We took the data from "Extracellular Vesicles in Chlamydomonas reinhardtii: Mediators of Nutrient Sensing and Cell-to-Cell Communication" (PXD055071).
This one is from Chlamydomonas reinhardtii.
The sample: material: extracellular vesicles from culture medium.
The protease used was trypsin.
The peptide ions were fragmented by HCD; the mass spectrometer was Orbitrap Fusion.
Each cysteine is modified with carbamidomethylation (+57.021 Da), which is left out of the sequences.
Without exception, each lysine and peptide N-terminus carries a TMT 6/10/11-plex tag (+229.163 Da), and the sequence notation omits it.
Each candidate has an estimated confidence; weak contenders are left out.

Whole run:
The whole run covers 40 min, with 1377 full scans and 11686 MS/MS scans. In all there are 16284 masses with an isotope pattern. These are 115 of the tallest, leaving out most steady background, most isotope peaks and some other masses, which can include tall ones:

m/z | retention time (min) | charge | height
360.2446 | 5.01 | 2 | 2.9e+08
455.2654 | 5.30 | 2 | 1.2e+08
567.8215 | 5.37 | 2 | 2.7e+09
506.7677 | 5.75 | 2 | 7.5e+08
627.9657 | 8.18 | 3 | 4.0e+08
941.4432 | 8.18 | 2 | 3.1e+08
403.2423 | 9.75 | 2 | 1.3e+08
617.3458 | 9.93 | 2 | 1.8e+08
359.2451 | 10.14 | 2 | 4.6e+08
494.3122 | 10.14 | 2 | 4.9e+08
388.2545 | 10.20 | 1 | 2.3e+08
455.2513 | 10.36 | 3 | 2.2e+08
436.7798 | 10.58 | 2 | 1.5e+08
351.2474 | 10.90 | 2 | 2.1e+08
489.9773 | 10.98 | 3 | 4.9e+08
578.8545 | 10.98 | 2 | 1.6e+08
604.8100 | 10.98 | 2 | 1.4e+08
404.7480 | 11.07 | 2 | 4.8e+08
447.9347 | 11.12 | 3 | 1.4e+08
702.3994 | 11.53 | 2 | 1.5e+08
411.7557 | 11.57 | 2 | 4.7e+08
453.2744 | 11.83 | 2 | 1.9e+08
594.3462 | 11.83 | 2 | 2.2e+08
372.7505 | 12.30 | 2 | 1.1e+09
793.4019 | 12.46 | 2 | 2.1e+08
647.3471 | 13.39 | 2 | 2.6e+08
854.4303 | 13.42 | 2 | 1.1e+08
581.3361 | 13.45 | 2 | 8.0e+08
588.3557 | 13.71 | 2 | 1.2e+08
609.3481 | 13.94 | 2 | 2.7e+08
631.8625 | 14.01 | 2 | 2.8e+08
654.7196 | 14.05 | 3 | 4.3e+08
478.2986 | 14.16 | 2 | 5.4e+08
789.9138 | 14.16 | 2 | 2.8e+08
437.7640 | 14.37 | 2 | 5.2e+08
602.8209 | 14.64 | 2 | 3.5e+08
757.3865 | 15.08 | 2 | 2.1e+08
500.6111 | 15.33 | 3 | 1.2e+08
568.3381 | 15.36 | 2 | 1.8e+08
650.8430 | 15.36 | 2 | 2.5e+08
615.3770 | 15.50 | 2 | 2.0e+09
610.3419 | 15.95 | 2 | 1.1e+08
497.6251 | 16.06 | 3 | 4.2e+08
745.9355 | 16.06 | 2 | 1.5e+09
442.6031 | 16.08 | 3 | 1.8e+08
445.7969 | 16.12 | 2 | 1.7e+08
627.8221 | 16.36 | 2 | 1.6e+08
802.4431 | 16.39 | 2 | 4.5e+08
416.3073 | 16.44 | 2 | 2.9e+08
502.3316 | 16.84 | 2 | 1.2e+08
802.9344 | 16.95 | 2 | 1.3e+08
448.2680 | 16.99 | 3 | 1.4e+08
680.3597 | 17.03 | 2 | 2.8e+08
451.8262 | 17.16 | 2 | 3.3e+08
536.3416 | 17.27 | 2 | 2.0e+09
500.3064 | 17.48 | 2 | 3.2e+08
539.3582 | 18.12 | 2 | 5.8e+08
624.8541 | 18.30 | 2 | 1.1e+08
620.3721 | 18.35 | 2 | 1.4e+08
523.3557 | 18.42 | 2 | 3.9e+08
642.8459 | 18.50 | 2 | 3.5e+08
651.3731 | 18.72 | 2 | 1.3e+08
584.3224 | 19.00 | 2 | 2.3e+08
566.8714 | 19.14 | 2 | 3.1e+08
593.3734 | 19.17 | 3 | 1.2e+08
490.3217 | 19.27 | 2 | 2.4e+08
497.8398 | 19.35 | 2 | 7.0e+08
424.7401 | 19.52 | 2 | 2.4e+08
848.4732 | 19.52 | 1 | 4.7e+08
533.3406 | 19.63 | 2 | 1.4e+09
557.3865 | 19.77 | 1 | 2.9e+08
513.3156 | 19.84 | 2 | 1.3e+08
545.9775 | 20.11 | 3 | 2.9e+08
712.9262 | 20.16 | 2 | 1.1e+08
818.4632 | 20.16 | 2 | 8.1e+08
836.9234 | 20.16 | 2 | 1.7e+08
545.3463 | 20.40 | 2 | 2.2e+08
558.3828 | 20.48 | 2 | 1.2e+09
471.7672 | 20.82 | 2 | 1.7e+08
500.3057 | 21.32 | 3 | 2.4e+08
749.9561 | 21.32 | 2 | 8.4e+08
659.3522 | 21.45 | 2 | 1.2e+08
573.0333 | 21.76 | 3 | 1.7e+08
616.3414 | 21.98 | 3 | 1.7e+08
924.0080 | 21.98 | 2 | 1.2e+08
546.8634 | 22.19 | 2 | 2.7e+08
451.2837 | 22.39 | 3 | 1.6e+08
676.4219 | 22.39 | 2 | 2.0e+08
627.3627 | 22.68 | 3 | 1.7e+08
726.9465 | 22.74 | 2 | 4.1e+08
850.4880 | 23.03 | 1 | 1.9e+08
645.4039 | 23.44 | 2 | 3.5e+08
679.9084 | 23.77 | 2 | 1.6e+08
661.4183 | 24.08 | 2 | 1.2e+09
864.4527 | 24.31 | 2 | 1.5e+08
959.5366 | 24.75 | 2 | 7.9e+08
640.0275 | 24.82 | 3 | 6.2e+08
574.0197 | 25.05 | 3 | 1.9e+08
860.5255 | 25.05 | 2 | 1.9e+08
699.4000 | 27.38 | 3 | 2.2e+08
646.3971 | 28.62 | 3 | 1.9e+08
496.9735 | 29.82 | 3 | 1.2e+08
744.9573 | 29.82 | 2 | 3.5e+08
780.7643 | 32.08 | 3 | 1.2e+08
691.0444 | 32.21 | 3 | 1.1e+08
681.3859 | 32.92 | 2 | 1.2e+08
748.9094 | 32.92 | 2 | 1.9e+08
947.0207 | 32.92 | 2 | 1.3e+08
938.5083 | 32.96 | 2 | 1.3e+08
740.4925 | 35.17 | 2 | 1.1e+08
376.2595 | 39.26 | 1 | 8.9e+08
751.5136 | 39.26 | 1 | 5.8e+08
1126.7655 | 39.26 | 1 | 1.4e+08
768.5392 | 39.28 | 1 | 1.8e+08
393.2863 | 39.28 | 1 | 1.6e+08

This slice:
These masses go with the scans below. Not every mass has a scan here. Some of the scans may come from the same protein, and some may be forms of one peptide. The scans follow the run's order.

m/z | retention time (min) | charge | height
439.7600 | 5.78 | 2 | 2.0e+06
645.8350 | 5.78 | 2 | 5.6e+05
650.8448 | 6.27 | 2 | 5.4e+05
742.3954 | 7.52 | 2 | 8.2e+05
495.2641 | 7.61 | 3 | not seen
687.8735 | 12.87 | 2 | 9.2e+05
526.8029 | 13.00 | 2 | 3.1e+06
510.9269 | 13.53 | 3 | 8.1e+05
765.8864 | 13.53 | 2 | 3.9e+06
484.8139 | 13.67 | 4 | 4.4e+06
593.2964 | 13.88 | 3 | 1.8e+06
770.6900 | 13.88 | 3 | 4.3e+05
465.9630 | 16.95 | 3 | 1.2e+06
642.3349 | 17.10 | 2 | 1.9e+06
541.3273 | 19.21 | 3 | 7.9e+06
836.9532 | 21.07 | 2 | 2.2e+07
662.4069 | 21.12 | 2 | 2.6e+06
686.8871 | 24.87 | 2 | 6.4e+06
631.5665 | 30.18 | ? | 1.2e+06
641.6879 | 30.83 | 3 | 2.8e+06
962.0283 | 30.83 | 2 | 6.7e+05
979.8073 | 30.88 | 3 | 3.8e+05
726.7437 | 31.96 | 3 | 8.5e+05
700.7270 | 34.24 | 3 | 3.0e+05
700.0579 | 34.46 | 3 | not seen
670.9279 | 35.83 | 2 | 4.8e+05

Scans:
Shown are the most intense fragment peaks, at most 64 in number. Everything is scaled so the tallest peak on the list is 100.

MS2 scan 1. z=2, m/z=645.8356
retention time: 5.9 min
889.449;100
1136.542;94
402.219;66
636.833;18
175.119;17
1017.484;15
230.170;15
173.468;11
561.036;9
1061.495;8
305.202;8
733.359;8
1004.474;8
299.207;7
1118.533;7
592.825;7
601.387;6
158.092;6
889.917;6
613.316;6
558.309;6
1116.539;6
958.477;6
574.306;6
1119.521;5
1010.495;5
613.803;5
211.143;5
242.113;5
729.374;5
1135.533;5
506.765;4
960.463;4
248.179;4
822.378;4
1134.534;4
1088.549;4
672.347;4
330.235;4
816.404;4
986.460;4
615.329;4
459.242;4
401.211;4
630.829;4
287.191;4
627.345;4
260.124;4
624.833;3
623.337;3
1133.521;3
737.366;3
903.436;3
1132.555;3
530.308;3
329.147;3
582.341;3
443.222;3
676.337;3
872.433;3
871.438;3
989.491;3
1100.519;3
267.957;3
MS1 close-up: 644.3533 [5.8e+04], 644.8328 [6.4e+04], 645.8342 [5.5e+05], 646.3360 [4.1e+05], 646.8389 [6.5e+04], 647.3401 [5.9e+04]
First choice: GN(deam)GVGGGSSGGVR [very high]
From: Uncharacterized protein (CHLRE_12g532850v5, A0A2K3D4Y6)
Annotated peaks: 158.092 [y1-NH3]; 175.119 [y1]; 230.170 [cleaved tag]; 287.191 [b1]; 329.147 [int(N(deam)GVG)]; 402.219 [b2]; 459.242 [b3]; 558.309 [b4]; 615.329 [b5]; 636.833 [precursor-H2O(2+)]; 672.347 [b6]; 676.337 [y8]; 729.374 [b7]; 733.359 [y9]; 816.404 [b8]; 871.438 [y11-H2O]; 889.449 [y11]; 903.436 [b9]; 960.463 [b10]; 986.460 [y12-H2O]; 989.491 [a11]; 1004.474 [y12]; 1017.484 [b11]; 1088.549 [a12]; 1116.539 [b12]

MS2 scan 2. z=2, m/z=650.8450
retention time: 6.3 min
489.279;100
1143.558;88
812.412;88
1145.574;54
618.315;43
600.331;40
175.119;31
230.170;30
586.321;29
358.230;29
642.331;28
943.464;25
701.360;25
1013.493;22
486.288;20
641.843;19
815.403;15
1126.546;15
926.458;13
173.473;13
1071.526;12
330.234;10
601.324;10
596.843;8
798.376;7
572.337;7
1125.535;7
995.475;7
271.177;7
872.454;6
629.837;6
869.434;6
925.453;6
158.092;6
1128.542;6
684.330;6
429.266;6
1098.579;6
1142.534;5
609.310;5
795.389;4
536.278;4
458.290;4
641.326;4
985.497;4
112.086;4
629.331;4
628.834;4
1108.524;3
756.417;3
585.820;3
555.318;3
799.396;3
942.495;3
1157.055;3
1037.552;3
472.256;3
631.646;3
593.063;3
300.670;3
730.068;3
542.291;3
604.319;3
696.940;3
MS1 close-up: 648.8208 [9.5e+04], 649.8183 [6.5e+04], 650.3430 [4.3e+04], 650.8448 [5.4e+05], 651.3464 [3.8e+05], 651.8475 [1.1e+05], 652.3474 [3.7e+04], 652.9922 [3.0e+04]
First choice: QQNPDGGSLR [very high]
From: ABC transporter domain-containing protein (CHLRE_07g335400v5, A8JCJ9)
Annotated peaks: 112.086 [imm(R-NH3)]; 158.092 [y1-NH3]; 175.119 [y1]; 230.170 [cleaved tag]; 271.177 [y2-NH3]; 330.234 [a1]; 358.230 [b1]; 458.290 [a2]; 472.256 [y5-NH3]; 486.288 [b2]; 489.279 [y5]; 572.337 [a3]; 600.331 [b3]; 641.843 [precursor-H2O(2+)]; 642.331 [precursor-NH3(2+)]; 684.330 [y7-NH3]; 701.360 [y7]; 795.389 [b5-NH3]; 798.376 [y8-NH3]; 812.412 [b5]; 815.403 [y8]; 869.434 [b6]; 925.453 [y9-H2O]; 926.458 [b7]; 943.464 [y9]; 985.497 [a8]; 995.475 [b8-H2O]; 1013.493 [b8]

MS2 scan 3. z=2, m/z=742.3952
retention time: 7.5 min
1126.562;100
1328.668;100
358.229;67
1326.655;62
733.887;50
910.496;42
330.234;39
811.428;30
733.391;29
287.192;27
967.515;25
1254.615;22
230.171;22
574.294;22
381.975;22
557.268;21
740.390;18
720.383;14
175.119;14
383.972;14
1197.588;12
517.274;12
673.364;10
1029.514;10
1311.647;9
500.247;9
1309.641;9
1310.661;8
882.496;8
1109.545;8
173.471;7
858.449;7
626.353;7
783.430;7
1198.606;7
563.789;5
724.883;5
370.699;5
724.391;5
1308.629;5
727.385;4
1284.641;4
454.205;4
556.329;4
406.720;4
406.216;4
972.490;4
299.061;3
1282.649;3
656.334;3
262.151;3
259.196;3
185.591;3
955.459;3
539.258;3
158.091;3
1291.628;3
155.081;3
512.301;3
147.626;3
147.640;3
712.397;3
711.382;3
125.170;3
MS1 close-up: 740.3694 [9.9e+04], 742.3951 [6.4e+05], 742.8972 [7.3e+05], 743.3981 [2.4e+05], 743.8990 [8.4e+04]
First choice: GAPGNNAVGPGTSR [very high]
From: 1,3-beta-glucan synthase (CHLRE_03g198200v5, A0A2K3DYT3)
Annotated peaks: 155.081 [int(PG)]; 158.091 [y1-NH3]; 175.119 [y1]; 230.171 [cleaved tag]; 259.196 [a1]; 262.151 [y2]; 287.192 [b1]; 330.234 [a2]; 358.229 [b2]; 454.205 [int(PGNNA)]; 500.247 [y5-NH3]; 512.301 [b4]; 517.274 [y5]; 557.268 [y6-NH3]; 563.789 [y12(2+)]; 574.294 [y6]; 626.353 [b5]; 656.334 [y7-NH3]; 673.364 [y7]; 712.397 [a6]; 733.391 [precursor-H2O(2+)]; 733.887 [precursor-NH3(2+)]; 740.390 [b6]; 783.430 [a7]; 811.428 [b7]; 858.449 [y9]; 882.496 [a8]; 910.496 [b8]; 955.459 [y10-NH3]; 967.515 [b9]; 972.490 [y10]; 1029.514 [y11]; 1109.545 [y12-NH3]; 1126.562 [y12]; 1197.588 [y13]

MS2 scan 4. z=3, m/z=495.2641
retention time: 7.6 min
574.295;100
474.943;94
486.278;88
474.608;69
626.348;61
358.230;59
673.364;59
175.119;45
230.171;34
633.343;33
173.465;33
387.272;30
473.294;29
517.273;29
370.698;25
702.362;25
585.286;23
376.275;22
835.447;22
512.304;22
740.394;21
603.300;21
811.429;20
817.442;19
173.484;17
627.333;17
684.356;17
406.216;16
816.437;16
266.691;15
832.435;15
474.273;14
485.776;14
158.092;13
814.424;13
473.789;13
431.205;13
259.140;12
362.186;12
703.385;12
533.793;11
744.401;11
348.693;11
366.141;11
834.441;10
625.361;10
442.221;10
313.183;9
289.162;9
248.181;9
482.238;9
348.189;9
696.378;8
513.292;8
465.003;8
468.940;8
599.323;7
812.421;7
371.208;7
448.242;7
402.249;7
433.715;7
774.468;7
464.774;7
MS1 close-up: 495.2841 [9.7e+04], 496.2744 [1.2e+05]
Same neutral mass as scan 3, in a different charge state and at about the same time. Shared peaks include scan 3's b4, b5, b6, b7, y1, y5, y6 and y7.
First choice: GAPGNNAVGPGTSR [very high]
From: 1,3-beta-glucan synthase (CHLRE_03g198200v5, A0A2K3DYT3)
Annotated peaks: 158.092 [y1-NH3]; 175.119 [y1]; 230.171 [cleaved tag]; 259.140 [y5(2+)]; 358.230 [b2]; 512.304 [b4]; 517.273 [y5]; 574.295 [y6]; 626.348 [b5]; 673.364 [y7]; 740.394 [b6]; 744.401 [y8]; 811.429 [b7]

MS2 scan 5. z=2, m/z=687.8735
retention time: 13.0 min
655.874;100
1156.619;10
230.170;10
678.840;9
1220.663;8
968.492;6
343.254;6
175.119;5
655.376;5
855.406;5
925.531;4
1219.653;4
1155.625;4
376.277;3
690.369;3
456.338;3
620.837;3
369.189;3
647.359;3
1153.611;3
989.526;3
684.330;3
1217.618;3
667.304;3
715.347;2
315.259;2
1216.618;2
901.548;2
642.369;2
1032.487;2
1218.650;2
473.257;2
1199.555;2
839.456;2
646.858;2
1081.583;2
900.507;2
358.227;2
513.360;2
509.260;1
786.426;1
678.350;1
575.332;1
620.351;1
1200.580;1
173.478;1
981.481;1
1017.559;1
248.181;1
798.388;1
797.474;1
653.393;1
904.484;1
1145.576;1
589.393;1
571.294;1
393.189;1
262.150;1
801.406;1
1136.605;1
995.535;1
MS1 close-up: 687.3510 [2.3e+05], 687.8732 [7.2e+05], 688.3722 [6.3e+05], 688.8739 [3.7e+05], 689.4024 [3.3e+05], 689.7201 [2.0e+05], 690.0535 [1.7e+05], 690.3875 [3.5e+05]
First choice: LLGM(ox)GSGQPNR [high]
From: MGS-like domain-containing protein (CHLRE_12g537581v5, A0A2K3D597)
Annotated peaks: 175.119 [y1]; 230.170 [cleaved tag]; 315.259 [a1]; 343.254 [b1]; 369.189 [y3-NH3]; 456.338 [b2]; 513.360 [b3]; 571.294 [y5]; 655.874 [precursor-CH4SO(2+)]; 715.347 [y7]; 797.474 [b7-CH4SO]; 798.388 [y8-CH4SO]; 855.406 [y9-CH4SO]; 925.531 [b8-CH4SO]; 968.492 [y10-CH4SO]; 989.526 [b8]; 1032.487 [y10]

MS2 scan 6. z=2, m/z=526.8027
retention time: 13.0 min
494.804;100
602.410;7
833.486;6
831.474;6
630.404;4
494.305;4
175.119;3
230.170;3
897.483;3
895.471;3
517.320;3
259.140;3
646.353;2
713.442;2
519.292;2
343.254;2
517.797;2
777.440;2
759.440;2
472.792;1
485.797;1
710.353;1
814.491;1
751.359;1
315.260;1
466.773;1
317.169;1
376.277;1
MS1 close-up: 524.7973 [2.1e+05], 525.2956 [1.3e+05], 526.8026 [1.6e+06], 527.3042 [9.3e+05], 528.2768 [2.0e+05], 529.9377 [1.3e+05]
First choice: LSSIM(ox)TR [high]
From: 1,3-beta-glucan synthase (CHLRE_03g198200v5, A0A2K3DYT3)
Annotated peaks: 175.119 [y1]; 230.170 [cleaved tag]; 259.140 [y2-NH3]; 315.260 [a1]; 343.254 [b1]; 494.804 [precursor-CH4SO(2+)]; 517.320 [b3]; 517.797 [precursor-H2O(2+)]; 602.410 [a4]; 630.404 [b4]; 646.353 [y6-CH4SO]; 710.353 [y6]; 713.442 [b5-CH4SO]; 777.440 [b5]; 814.491 [b6-CH4SO]

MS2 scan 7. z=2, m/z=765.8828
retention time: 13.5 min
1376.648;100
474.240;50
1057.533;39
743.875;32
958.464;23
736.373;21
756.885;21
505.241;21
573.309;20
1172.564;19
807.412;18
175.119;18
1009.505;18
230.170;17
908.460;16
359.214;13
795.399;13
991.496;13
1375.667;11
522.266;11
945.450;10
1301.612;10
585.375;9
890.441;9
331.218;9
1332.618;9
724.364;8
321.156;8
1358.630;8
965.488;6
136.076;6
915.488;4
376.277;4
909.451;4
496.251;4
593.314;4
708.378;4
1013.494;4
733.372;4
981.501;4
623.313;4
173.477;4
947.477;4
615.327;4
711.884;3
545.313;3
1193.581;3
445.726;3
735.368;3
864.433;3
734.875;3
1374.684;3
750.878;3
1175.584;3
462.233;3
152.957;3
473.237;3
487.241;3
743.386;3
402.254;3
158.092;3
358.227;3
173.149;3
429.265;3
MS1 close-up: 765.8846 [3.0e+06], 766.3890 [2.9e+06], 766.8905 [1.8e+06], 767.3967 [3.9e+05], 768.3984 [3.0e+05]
First choice: EDVYATTPSYR [very high]
From: Uncharacterized protein (CHLRE_12g532850v5, A0A2K3D4Y6)
Annotated peaks: 136.076 [imm(Y)]; 158.092 [y1-NH3]; 175.119 [y1]; 230.170 [cleaved tag]; 321.156 [y2-NH3]; 331.218 [a1]; 359.214 [b1]; 474.240 [b2]; 505.241 [y4-NH3]; 522.266 [y4]; 545.313 [a3]; 573.309 [b3]; 623.313 [y5]; 708.378 [a4]; 724.364 [y6]; 736.373 [b4]; 756.885 [precursor-H2O(2+)]; 795.399 [y7]; 807.412 [b5]; 890.441 [b6-H2O]; 908.460 [b6]; 958.464 [y8]; 991.496 [b7-H2O]; 1009.505 [b7]; 1057.533 [y9]; 1172.564 [y10]; 1175.584 [b9-H2O]; 1193.581 [b9]

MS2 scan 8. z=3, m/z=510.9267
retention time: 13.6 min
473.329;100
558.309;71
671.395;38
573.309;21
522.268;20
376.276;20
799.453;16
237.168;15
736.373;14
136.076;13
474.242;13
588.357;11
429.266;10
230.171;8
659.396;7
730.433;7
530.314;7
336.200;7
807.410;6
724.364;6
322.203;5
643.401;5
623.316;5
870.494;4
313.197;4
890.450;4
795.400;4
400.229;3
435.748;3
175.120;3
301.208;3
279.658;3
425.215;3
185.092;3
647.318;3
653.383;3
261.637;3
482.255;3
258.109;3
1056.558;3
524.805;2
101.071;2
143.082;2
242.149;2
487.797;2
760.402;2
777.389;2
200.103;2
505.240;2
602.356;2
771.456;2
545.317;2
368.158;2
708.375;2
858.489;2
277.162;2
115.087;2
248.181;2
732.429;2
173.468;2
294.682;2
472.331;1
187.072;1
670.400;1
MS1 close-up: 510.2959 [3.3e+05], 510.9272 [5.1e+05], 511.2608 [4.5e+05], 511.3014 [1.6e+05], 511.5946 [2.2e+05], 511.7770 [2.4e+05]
Same neutral mass as scan 7, in a different charge state and at about the same time. The peaks in common include that scan's b3, b4, b5, y1, y4, y5, y6 and y7.
First choice: EDVYATTPSYR [very high]
From: Uncharacterized protein (CHLRE_12g532850v5, A0A2K3D4Y6)
Annotated peaks: 136.076 [imm(Y)]; 175.120 [y1]; 230.171 [cleaved tag]; 261.637 [y4(2+)]; 425.215 [y3]; 474.242 [b2]; 505.240 [y4-NH3]; 522.268 [y4]; 545.317 [a3]; 573.309 [b3]; 623.316 [y5]; 708.375 [a4]; 724.364 [y6]; 736.373 [b4]; 777.389 [y7-H2O]; 795.400 [y7]; 807.410 [b5]; 890.450 [b6-H2O]
Probably co-isolated: AQEIQAADPK (3+, m/z 510.30): 376.276 [y1]; 429.266 [b2]; 473.329 [y2]; 558.309 [b3]; 588.357 [y3]; 659.396 [y4]; 671.395 [b4]; 730.433 [y5]; 799.453 [b5]; 858.489 [y6]; 870.494 [b6]; 1056.558 [b8]

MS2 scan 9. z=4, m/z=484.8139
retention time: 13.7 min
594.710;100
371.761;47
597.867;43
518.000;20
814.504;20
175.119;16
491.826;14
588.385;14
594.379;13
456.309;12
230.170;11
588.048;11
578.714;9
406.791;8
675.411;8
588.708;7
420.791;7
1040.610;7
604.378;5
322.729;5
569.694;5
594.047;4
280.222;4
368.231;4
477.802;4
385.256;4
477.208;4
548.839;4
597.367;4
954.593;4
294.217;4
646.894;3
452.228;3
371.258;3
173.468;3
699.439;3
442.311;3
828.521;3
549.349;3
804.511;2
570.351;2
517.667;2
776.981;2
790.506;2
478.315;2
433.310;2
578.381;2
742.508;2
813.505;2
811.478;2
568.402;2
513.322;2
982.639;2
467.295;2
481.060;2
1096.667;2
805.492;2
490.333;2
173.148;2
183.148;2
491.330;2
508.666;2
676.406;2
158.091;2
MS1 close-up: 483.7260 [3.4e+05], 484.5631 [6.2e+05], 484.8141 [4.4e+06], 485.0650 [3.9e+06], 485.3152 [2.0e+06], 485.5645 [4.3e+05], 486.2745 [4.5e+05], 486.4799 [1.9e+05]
First choice: KGPVAAPDKPIR [very high]
From: Uncharacterized protein (CHLRE_12g532850v5, A0A2K3D4Y6)
Annotated peaks: 158.091 [y1-NH3]; 175.119 [y1]; 230.170 [cleaved tag]; 294.217 [b1(2+)]; 322.729 [b2(2+)]; 368.231 [y3-NH3]; 371.258 [b3(2+)]; 371.761 [y4(2+)]; 385.256 [y3]; 420.791 [b4(2+)]; 456.309 [b5(2+)]; 477.802 [y6(2+)]; 491.826 [b6(2+)]; 513.322 [y7(2+)]; 518.000 [b9(3+)]; 548.839 [y8(2+)]; 568.402 [int(KPI)]; 588.048 [b11(3+)]; 588.385 [b11(3+) M+1]; 597.867 [b8(2+)]; 646.894 [y10(2+)]; 675.411 [y11(2+)]; 742.508 [y4]; 954.593 [y6]; 982.639 [b6]; 1096.667 [y8]

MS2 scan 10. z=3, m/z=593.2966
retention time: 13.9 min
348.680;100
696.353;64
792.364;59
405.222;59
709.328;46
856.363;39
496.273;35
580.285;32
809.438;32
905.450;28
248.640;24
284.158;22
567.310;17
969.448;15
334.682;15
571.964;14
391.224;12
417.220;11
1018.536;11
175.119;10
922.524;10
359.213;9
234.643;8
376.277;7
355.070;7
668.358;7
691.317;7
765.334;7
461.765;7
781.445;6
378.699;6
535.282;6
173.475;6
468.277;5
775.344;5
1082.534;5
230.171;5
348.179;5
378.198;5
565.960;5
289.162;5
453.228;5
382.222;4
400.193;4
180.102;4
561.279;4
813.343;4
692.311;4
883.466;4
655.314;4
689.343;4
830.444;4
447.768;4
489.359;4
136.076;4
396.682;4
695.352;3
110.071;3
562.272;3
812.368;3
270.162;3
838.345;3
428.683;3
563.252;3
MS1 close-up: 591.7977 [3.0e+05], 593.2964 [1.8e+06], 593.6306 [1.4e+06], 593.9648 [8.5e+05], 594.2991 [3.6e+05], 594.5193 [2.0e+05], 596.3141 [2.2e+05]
First choice: EHAELLM(ox)EYQNR [very high]
From: Ferritin (Fer1, Q8LRU1)
Annotated peaks: 110.071 [imm(H)]; 136.076 [imm(Y)]; 175.119 [y1]; 230.171 [cleaved tag]; 248.640 [b2(2+)]; 284.158 [b3(2+)]; 289.162 [y2]; 348.680 [b4(2+)]; 359.213 [b1]; 400.193 [y3-NH3]; 405.222 [b5(2+)]; 417.220 [y3]; 428.683 [y6(2+)]; 461.765 [b6(2+)]; 468.277 [a2]; 496.273 [b2]; 535.282 [b7(2+)]; 562.272 [y4-H2O]; 563.252 [y4-NH3]; 567.310 [b3]; 571.964 [precursor-CH4SO(3+)]; 580.285 [y4]; 668.358 [a4]; 691.317 [y5-H2O]; 696.353 [b4]; 709.328 [y5]; 781.445 [a5]; 792.364 [y6-CH4SO]; 809.438 [b5]; 838.345 [y6-H2O]; 856.363 [y6]; 905.450 [y7-CH4SO]; 922.524 [b6]; 969.448 [y7]; 1018.536 [y8-CH4SO]; 1082.534 [y8]

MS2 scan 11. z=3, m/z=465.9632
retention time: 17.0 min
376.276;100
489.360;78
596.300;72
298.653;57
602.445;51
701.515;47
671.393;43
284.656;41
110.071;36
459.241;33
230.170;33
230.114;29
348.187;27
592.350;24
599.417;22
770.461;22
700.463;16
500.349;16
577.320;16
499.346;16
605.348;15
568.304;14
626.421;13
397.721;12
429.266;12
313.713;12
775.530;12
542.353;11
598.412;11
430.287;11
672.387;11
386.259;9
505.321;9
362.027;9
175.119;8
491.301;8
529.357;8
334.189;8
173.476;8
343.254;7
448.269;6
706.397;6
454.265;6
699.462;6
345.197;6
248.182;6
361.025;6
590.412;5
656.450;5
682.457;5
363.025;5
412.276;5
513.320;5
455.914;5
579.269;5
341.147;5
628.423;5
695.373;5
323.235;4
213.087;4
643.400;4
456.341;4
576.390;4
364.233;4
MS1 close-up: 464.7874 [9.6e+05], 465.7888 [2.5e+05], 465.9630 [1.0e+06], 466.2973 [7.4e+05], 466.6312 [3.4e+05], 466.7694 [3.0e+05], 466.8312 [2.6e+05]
First choice: DNHVVLLK [high]
From: Uncharacterized protein (CHLRE_08g384150v5, A0A2K3DI87)
Annotated peaks: 110.071 [imm(H)]; 230.170 [cleaved tag]; 298.653 [b3(2+)]; 345.197 [b1]; 348.187 [b4(2+)]; 376.276 [y1]; 397.721 [b5(2+)]; 454.265 [b6(2+)]; 459.241 [b2]; 489.360 [y2]; 568.304 [a3]; 579.269 [b3-NH3]; 596.300 [b3]; 602.445 [y3]; 695.373 [b4]; 701.515 [y4]

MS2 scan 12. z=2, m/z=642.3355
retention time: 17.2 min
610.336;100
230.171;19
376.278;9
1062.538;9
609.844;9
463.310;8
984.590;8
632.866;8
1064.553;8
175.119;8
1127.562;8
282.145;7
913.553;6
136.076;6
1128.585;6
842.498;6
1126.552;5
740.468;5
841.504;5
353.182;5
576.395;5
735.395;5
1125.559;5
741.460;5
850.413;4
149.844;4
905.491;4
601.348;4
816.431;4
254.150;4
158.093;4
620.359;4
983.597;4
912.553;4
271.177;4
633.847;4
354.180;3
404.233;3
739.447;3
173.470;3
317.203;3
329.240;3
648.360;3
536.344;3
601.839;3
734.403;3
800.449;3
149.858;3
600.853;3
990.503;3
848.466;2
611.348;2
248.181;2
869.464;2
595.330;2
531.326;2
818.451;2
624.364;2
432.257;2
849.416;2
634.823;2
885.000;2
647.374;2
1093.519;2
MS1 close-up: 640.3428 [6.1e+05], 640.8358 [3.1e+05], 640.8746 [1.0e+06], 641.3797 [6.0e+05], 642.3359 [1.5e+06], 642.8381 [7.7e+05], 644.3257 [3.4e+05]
First choice: SSPFSLGM(ox)GR [high]
From: SHSP domain-containing protein (CHLRE_14g617400v5, A0A2K3CXP8)
Annotated peaks: 158.093 [y1-NH3]; 175.119 [y1]; 230.171 [cleaved tag]; 317.203 [b1]; 404.233 [b2]; 610.336 [precursor-CH4SO(2+)]; 620.359 [a4]; 648.360 [b4]; 735.395 [b5]; 848.466 [b6]; 905.491 [b7]

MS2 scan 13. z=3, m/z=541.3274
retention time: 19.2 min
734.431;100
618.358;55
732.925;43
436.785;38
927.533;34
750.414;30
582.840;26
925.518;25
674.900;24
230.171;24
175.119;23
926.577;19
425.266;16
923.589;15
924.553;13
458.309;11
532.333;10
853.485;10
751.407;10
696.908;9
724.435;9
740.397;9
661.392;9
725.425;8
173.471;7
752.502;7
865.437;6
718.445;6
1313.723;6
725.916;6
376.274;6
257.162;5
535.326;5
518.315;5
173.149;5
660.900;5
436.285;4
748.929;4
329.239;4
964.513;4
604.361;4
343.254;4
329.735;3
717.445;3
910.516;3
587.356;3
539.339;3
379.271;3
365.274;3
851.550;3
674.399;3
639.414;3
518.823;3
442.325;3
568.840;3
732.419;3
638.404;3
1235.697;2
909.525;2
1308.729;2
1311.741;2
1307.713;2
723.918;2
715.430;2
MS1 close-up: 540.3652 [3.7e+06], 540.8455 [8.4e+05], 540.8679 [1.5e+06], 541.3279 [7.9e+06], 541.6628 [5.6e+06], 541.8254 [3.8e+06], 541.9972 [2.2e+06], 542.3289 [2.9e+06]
First choice: AKVDYEAIVR [very high]
From: S-adenosylmethionine synthase (METM, A8HYU5)
Annotated peaks: 175.119 [y1]; 230.171 [cleaved tag]; 257.162 [y2-NH3]; 329.735 [b2(2+)]; 379.271 [b3(2+)]; 436.785 [b4(2+)]; 458.309 [y4]; 518.315 [b5(2+)]; 535.326 [precursor-H2O(3+)]; 582.840 [b6(2+)]; 587.356 [y5]; 618.358 [b7(2+)]; 661.392 [y9(2+)]; 674.900 [b8(2+)]; 715.430 [b9-H2O(2+)]; 724.435 [b9(2+)]; 750.414 [y6]; 865.437 [y7]; 964.513 [y8]; 1235.697 [b7]

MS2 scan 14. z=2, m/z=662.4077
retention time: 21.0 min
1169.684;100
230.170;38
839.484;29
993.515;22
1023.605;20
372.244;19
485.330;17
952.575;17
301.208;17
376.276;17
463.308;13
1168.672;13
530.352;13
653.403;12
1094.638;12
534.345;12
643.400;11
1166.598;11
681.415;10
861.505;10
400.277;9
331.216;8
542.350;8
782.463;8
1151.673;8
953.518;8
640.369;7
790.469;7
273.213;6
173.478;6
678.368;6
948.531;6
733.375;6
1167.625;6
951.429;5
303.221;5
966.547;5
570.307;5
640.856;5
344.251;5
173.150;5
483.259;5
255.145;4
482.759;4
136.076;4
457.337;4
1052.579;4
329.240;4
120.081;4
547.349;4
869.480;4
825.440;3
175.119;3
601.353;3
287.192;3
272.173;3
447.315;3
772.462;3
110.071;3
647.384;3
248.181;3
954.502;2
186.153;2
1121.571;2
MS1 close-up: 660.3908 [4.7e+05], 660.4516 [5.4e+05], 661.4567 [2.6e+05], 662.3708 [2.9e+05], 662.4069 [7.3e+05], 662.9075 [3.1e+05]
First choice: AALGTFASK [very high]
From: Uncharacterized protein (CHLRE_12g532850v5, A0A2K3D4Y6)
Annotated peaks: 120.081 [imm(F)]; 230.170 [cleaved tag]; 273.213 [a1]; 301.208 [b1]; 344.251 [a2]; 372.244 [b2]; 376.276 [y1]; 457.337 [a3]; 463.308 [y2]; 485.330 [b3]; 534.345 [y3]; 542.350 [b4]; 643.400 [b5]; 653.403 [precursor-H2O(2+)]; 681.415 [y4]; 772.462 [b6-H2O]; 782.463 [y5]; 790.469 [b6]; 839.484 [y6]; 861.505 [b7]; 948.531 [b8]; 952.575 [y7]; 1023.605 [y8]

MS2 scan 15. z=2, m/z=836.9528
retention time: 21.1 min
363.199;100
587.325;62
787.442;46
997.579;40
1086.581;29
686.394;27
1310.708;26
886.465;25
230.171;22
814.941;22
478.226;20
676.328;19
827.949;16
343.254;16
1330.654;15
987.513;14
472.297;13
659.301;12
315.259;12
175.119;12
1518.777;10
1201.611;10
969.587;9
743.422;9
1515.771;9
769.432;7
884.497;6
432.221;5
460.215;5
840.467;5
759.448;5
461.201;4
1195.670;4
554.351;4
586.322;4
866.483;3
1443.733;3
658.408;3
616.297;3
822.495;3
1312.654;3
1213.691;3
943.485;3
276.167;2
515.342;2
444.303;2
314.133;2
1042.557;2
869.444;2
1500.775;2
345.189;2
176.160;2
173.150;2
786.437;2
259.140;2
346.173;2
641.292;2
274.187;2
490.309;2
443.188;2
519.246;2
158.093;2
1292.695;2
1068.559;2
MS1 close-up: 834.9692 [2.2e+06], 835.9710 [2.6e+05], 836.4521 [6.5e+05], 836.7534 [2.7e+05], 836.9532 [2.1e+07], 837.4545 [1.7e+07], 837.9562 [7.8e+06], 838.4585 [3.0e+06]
First choice: IEDVTPIPTDSTR [very high]
From: Small ribosomal subunit protein uS11 (RPS14, P46295)
Annotated peaks: 158.093 [y1-NH3]; 175.119 [y1]; 230.171 [cleaved tag]; 259.140 [y2-NH3]; 276.167 [y2]; 314.133 [int(PTD)]; 315.259 [a1]; 343.254 [b1]; 345.189 [y3-H2O]; 346.173 [y3-NH3]; 363.199 [y3]; 444.303 [a2]; 460.215 [y4-H2O]; 461.201 [y4-NH3]; 472.297 [b2]; 478.226 [y4]; 587.325 [b3]; 659.301 [y6-NH3]; 676.328 [y6]; 686.394 [b4]; 759.448 [a5]; 769.432 [b5-H2O]; 787.442 [b5]; 827.949 [precursor-H2O(2+)]; 866.483 [b6-H2O]; 869.444 [y8-NH3]; 884.497 [b6]; 886.465 [y8]; 969.587 [a7]; 987.513 [y9]; 997.579 [b7]; 1086.581 [y10]; 1195.670 [b9]; 1201.611 [y11]; 1292.695 [b10-H2O]; 1310.708 [b10]; 1330.654 [y12]

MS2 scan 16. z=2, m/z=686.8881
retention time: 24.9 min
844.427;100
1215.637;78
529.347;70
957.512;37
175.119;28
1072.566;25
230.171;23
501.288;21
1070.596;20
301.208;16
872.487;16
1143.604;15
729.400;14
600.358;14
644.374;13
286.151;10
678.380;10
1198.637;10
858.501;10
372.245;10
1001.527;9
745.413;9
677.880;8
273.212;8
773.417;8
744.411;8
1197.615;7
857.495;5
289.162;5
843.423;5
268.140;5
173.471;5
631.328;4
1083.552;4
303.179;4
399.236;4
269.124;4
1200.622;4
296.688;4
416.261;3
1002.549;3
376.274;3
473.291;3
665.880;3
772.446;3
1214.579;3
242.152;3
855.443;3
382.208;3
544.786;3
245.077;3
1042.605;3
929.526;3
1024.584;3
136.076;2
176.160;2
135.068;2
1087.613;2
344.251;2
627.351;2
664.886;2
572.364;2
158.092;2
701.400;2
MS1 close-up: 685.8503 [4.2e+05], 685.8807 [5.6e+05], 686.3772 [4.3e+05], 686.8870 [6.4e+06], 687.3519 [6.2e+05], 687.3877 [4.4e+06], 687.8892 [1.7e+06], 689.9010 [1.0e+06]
First choice: AAEVEDLLQR [very high]
From: Uncharacterized protein (CHLRE_06g280900v5, A8J213)
Annotated peaks: 158.092 [y1-NH3]; 175.119 [y1]; 230.171 [cleaved tag]; 242.152 [int(LQ)]; 245.077 [int(ED)]; 273.212 [a1]; 286.151 [y2-NH3]; 301.208 [b1]; 303.179 [y2]; 344.251 [a2]; 372.245 [b2]; 399.236 [y3-NH3]; 416.261 [y3]; 473.291 [a3]; 501.288 [b3]; 529.347 [y4]; 572.364 [a4]; 600.358 [b4]; 627.351 [y5-NH3]; 644.374 [y5]; 677.880 [precursor-H2O(2+)]; 678.380 [precursor-NH3(2+)]; 701.400 [a5]; 729.400 [b5]; 773.417 [y6]; 844.427 [b6]; 872.487 [y7]; 957.512 [b7]; 1001.527 [y8]; 1042.605 [a8]; 1070.596 [b8]; 1072.566 [y9]

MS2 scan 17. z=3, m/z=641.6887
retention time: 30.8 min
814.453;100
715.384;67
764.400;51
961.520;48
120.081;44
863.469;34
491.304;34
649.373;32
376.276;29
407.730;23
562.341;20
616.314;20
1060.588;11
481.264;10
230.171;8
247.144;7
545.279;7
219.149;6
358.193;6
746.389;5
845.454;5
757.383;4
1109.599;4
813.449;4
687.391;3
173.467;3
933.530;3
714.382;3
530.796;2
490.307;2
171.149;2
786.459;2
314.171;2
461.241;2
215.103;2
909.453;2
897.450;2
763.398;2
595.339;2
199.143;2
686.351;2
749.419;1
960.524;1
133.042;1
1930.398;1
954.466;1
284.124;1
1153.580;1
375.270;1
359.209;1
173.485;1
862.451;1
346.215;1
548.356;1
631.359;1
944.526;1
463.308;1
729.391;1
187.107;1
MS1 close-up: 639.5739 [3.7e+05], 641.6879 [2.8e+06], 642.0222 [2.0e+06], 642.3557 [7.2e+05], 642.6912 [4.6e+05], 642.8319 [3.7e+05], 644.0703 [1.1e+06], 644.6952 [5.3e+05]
First choice: EADAVVFVVDSADK [very high]
From: ADP-ribosylation factor-like protein 6 (CHLRE_16g664500v5, A8JF99)
Annotated peaks: 120.081 [imm(F)]; 171.149 [int(VV-CO)]; 187.107 [int(VD-CO)]; 199.143 [int(VV)]; 215.103 [int(VD)]; 219.149 [int(VF-CO)]; 230.171 [cleaved tag]; 247.144 [int(VF)]; 314.171 [int(VVD)]; 346.215 [int(VVF)]; 376.276 [y1]; 461.241 [int(FVVD)]; 491.304 [y2]; 545.279 [b3]; 562.341 [y3]; 616.314 [b4]; 631.359 [y4-H2O]; 649.373 [y4]; 687.391 [a5]; 715.384 [b5]; 746.389 [y5-H2O]; 764.400 [y5]; 786.459 [a6]; 814.453 [b6]; 845.454 [y6-H2O]; 863.469 [y6]; 933.530 [a7]; 944.526 [y7-H2O]; 961.520 [b7]; 1060.588 [b8]; 1109.599 [y8]

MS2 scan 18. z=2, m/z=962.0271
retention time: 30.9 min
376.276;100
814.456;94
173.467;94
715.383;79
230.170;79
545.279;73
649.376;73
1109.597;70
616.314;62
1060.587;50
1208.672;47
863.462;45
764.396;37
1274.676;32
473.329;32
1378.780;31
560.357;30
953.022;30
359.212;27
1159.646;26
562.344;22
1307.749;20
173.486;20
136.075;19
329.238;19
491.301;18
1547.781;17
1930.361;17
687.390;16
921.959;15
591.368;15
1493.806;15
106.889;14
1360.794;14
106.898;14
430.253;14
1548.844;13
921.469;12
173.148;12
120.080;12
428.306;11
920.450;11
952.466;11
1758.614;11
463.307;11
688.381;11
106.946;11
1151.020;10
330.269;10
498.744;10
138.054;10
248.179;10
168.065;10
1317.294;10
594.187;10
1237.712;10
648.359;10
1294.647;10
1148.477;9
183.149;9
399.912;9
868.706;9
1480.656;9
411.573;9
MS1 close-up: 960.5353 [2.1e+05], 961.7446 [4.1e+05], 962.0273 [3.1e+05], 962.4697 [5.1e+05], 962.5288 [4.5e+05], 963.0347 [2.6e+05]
The same neutral mass as scan 17, at another charge and at about the same time. Recurring here: that scan's b8, y1, y2, y3, y4, y5, y6 and y8.
First choice: EADAVVFVVDSADK [very high]
From: ADP-ribosylation factor-like protein 6 (CHLRE_16g664500v5, A8JF99)
Annotated peaks: 120.080 [imm(F)]; 230.170 [cleaved tag]; 359.212 [b1]; 376.276 [y1]; 430.253 [b2]; 491.301 [y2]; 545.279 [b3]; 562.344 [y3]; 616.314 [b4]; 649.376 [y4]; 687.390 [a5]; 715.383 [b5]; 764.396 [y5]; 814.456 [b6]; 863.462 [y6]; 953.022 [precursor-H2O(2+)]; 1060.587 [b8]; 1109.597 [y8]; 1159.646 [b9]; 1208.672 [y9]; 1274.676 [b10]; 1307.749 [y10]; 1360.794 [y11-H2O]; 1378.780 [y11]; 1493.806 [y12]; 1547.781 [b13]

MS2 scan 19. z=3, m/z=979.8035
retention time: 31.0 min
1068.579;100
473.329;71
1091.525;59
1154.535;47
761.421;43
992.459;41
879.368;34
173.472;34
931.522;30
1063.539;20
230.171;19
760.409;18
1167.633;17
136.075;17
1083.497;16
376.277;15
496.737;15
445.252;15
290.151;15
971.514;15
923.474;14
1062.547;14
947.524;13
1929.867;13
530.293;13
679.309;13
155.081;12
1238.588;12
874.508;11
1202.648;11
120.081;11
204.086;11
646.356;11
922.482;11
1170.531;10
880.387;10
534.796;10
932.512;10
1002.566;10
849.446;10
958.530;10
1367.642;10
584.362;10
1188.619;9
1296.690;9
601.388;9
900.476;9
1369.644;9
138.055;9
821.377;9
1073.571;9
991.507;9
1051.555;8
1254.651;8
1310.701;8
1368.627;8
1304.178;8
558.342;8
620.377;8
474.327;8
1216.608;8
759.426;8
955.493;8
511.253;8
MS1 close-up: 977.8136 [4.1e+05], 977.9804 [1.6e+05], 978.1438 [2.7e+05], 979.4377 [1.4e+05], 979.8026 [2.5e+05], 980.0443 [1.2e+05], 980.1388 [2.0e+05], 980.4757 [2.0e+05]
First choice: GSDTCELVFENCEVPAENVLGGVGR [very high]
From: Isovaleryl-CoA dehydrogenase, mitochondrial (CHLRE_06g296400v5, A8IPE0)
Annotated peaks: 120.081 [imm(F)]; 230.171 [cleaved tag]; 445.252 [y5]; 511.253 [int(PAENV)]; 534.796 [y11(2+)]; 558.342 [y6]; 879.368 [b6]; 900.476 [y9]; 971.514 [y10]; 992.459 [b7]; 1051.555 [y11-NH3]; 1068.579 [y11]; 1091.525 [b8]; 1167.633 [y12]; 1238.588 [b9]; 1296.690 [y13]; 1367.642 [b10]

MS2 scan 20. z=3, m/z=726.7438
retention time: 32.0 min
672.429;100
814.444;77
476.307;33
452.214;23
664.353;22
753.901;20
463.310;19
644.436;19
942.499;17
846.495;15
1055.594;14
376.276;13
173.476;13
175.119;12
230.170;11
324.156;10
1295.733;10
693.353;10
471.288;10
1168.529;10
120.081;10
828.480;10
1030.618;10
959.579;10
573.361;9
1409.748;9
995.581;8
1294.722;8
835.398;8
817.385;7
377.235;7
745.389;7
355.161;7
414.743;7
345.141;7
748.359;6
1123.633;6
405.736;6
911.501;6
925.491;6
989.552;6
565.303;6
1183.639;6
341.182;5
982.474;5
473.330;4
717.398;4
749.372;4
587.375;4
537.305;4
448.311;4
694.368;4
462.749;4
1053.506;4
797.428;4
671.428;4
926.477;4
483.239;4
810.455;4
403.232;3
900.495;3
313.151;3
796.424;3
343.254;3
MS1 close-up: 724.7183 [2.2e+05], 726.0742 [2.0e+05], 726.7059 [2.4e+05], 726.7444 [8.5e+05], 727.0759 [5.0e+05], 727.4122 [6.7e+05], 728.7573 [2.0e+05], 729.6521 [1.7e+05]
First choice: FVPVPPEQLQPTNVLDR [very high]
From: isoleucine--tRNA ligase (CHLRE_16g651750v5, A8J9F3)
Annotated peaks: 120.081 [imm(F)]; 175.119 [y1]; 230.170 [cleaved tag]; 313.151 [int(PTN)]; 324.156 [int(PPE)]; 355.161 [int(PEQ)]; 377.235 [b1]; 403.232 [y3]; 448.311 [a2]; 452.214 [int(PPEQ)]; 462.749 [y8-H2O(2+)]; 476.307 [b2]; 565.303 [int(PPEQL)]; 573.361 [b3]; 644.436 [a4]; 672.429 [b4]; 693.353 [int(PPEQLQ)]; 717.398 [y6]; 745.389 [y13-NH3(2+)]; 753.901 [y13(2+)]; 796.424 [y7-H2O]; 797.428 [y7-NH3]; 814.444 [y7]; 925.491 [y8-NH3]; 942.499 [y8]; 995.581 [b7]; 1055.594 [y9]; 1123.633 [b8]; 1183.639 [y10]; 1409.748 [y12]

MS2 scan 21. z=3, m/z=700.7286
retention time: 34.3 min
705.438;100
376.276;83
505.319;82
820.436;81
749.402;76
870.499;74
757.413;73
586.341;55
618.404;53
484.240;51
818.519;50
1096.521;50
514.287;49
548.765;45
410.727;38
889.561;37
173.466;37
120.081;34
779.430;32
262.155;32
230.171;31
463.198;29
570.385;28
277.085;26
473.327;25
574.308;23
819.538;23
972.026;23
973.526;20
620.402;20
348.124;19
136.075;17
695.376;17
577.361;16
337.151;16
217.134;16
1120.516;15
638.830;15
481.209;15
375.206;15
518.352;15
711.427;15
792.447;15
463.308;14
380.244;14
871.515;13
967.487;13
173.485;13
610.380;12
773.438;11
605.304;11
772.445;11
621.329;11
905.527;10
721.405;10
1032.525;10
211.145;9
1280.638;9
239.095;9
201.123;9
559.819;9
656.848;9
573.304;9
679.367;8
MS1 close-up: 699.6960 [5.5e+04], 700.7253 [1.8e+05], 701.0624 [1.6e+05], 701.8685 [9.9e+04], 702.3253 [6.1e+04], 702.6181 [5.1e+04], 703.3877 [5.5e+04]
First choice: GDALYAM(ox)ELALSLEK isolated at M+2 [high]
From: Ferritin (Fer1, Q8LRU1)
Annotated peaks: 136.075 [imm(Y)]; 230.171 [cleaved tag]; 348.124 [int(AM(ox)E)]; 376.276 [y1]; 505.319 [y2]; 586.341 [b4]; 618.404 [y3]; 705.438 [y4]; 721.405 [a5]; 749.402 [b5]; 792.447 [a6]; 818.519 [y5]; 820.436 [b6]; 889.561 [y6]; 967.487 [b7]; 1032.525 [b8-CH4SO]; 1096.521 [b8]; 1280.638 [b10]

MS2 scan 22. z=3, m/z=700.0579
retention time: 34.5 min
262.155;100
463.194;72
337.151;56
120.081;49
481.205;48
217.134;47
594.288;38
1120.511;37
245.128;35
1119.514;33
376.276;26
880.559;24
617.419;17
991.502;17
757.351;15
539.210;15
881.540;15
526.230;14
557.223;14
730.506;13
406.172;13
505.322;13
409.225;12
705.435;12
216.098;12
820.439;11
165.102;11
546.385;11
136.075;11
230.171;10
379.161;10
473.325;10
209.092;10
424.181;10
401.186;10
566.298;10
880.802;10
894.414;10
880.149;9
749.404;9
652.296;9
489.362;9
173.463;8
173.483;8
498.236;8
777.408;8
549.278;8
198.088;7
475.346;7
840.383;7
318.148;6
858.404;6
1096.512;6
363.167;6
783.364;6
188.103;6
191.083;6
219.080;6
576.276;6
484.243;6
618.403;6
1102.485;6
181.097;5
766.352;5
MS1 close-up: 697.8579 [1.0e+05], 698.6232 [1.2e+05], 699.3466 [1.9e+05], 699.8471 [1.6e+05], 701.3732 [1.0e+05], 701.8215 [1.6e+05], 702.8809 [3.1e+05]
First choice: GDALYAM(ox)ELALSLEK [high]
From: Ferritin (Fer1, Q8LRU1)
Annotated peaks: 136.075 [imm(Y)]; 230.171 [cleaved tag]; 376.276 [y1]; 505.322 [y2]; 618.403 [y3]; 705.435 [y4]; 749.404 [b5]; 820.439 [b6]; 1096.512 [b8]

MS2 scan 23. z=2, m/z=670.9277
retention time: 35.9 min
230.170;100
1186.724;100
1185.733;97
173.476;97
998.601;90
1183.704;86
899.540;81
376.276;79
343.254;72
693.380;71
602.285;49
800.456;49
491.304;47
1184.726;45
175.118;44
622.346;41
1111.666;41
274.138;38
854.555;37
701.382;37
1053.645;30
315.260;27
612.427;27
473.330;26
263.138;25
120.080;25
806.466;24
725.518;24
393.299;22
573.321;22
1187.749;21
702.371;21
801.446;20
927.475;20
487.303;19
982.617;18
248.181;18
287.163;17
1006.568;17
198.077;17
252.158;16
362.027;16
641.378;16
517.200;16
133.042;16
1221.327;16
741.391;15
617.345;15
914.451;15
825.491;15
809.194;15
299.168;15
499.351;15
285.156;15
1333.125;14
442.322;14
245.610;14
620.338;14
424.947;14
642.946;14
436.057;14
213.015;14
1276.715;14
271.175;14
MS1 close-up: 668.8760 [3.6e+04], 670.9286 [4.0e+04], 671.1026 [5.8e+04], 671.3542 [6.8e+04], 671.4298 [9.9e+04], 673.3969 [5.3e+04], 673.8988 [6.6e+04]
First choice: LVGLIEQAIR [very high]
From: 1,3-beta-glucan synthase (CHLRE_03g198200v5, A0A2K3DYT3)
Annotated peaks: 175.118 [y1]; 230.170 [cleaved tag]; 271.175 [y2-NH3]; 315.260 [a1]; 343.254 [b1]; 442.322 [b2]; 487.303 [y4]; 499.351 [b3]; 612.427 [b4]; 725.518 [b5]; 825.491 [y7-NH3]; 854.555 [b6]; 899.540 [y8]; 982.617 [b7]; 998.601 [y9]; 1053.645 [b8]

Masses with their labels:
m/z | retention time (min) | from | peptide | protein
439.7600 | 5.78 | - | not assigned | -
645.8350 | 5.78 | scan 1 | GN(deam)GVGGGSSGGVR | Uncharacterized protein (A0A2K3D4Y6)
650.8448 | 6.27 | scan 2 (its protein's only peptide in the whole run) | QQNPDGGSLR | ABC transporter domain-containing protein (A8JCJ9) (rests on one peptide)
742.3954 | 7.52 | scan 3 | GAPGNNAVGPGTSR | 1,3-beta-glucan synthase (A0A2K3DYT3)
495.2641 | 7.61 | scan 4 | GAPGNNAVGPGTSR | 1,3-beta-glucan synthase (A0A2K3DYT3)
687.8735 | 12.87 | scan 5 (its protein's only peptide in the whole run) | LLGM(ox)GSGQPNR | MGS-like domain-containing protein (A0A2K3D597) (rests on one peptide)
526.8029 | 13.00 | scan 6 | LSSIM(ox)TR | 1,3-beta-glucan synthase (A0A2K3DYT3)
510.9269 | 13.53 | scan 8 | EDVYATTPSYR | Uncharacterized protein (A0A2K3D4Y6)
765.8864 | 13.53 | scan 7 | EDVYATTPSYR | Uncharacterized protein (A0A2K3D4Y6)
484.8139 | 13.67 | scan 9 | KGPVAAPDKPIR | Uncharacterized protein (A0A2K3D4Y6)
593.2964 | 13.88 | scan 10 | EHAELLM(ox)EYQNR | Fer1
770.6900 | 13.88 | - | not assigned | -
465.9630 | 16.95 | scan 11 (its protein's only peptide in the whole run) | DNHVVLLK | Uncharacterized protein (A0A2K3DI87) (rests on one peptide)
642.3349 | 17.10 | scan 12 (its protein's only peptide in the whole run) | SSPFSLGM(ox)GR | SHSP domain-containing protein (A0A2K3CXP8) (rests on one peptide)
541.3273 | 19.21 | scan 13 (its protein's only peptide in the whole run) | AKVDYEAIVR | METM (rests on one peptide)
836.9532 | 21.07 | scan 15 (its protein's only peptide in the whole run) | IEDVTPIPTDSTR | RPS14 (rests on one peptide)
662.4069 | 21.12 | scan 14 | AALGTFASK | Uncharacterized protein (A0A2K3D4Y6)
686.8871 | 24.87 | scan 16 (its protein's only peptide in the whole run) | AAEVEDLLQR | Uncharacterized protein (A8J213) (rests on one peptide)
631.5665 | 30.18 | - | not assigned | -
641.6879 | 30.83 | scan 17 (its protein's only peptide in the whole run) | EADAVVFVVDSADK | ADP-ribosylation factor-like protein 6 (A8JF99) (rests on one peptide)
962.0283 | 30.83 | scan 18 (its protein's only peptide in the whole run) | EADAVVFVVDSADK | ADP-ribosylation factor-like protein 6 (A8JF99) (rests on one peptide)
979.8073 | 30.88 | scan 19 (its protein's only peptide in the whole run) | GSDTCELVFENCEVPAENVLGGVGR | Isovaleryl-CoA dehydrogenase, mitochondrial (A8IPE0) (rests on one peptide)
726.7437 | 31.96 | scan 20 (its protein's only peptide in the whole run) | FVPVPPEQLQPTNVLDR | isoleucine--tRNA ligase (A8J9F3) (rests on one peptide)
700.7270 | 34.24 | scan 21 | GDALYAM(ox)ELALSLEK isolated at M+2 | Fer1
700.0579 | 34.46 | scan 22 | GDALYAM(ox)ELALSLEK | Fer1
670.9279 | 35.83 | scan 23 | LVGLIEQAIR | 1,3-beta-glucan synthase (A0A2K3DYT3)

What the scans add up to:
- Scans 1, 7, 8, 9 and 14: 4 peptides of Uncharacterized protein (CHLRE_12g532850v5, A0A2K3D4Y6). These scans cover residues 17-28, 409-419, 512-520 and 623-635 of its 677 residues.
- Scans 3, 4, 6 and 23: 3 peptides of 1,3-beta-glucan synthase (CHLRE_03g198200v5, A0A2K3DYT3). These scans cover residues 239-252, 810-816 and 2242-2251 of its 3455 residues.
- Scans 10, 21 and 22: 2 peptides of Ferritin (Fer1, Q8LRU1). These scans cover residues 128-139 and 162-176 of its 249 residues.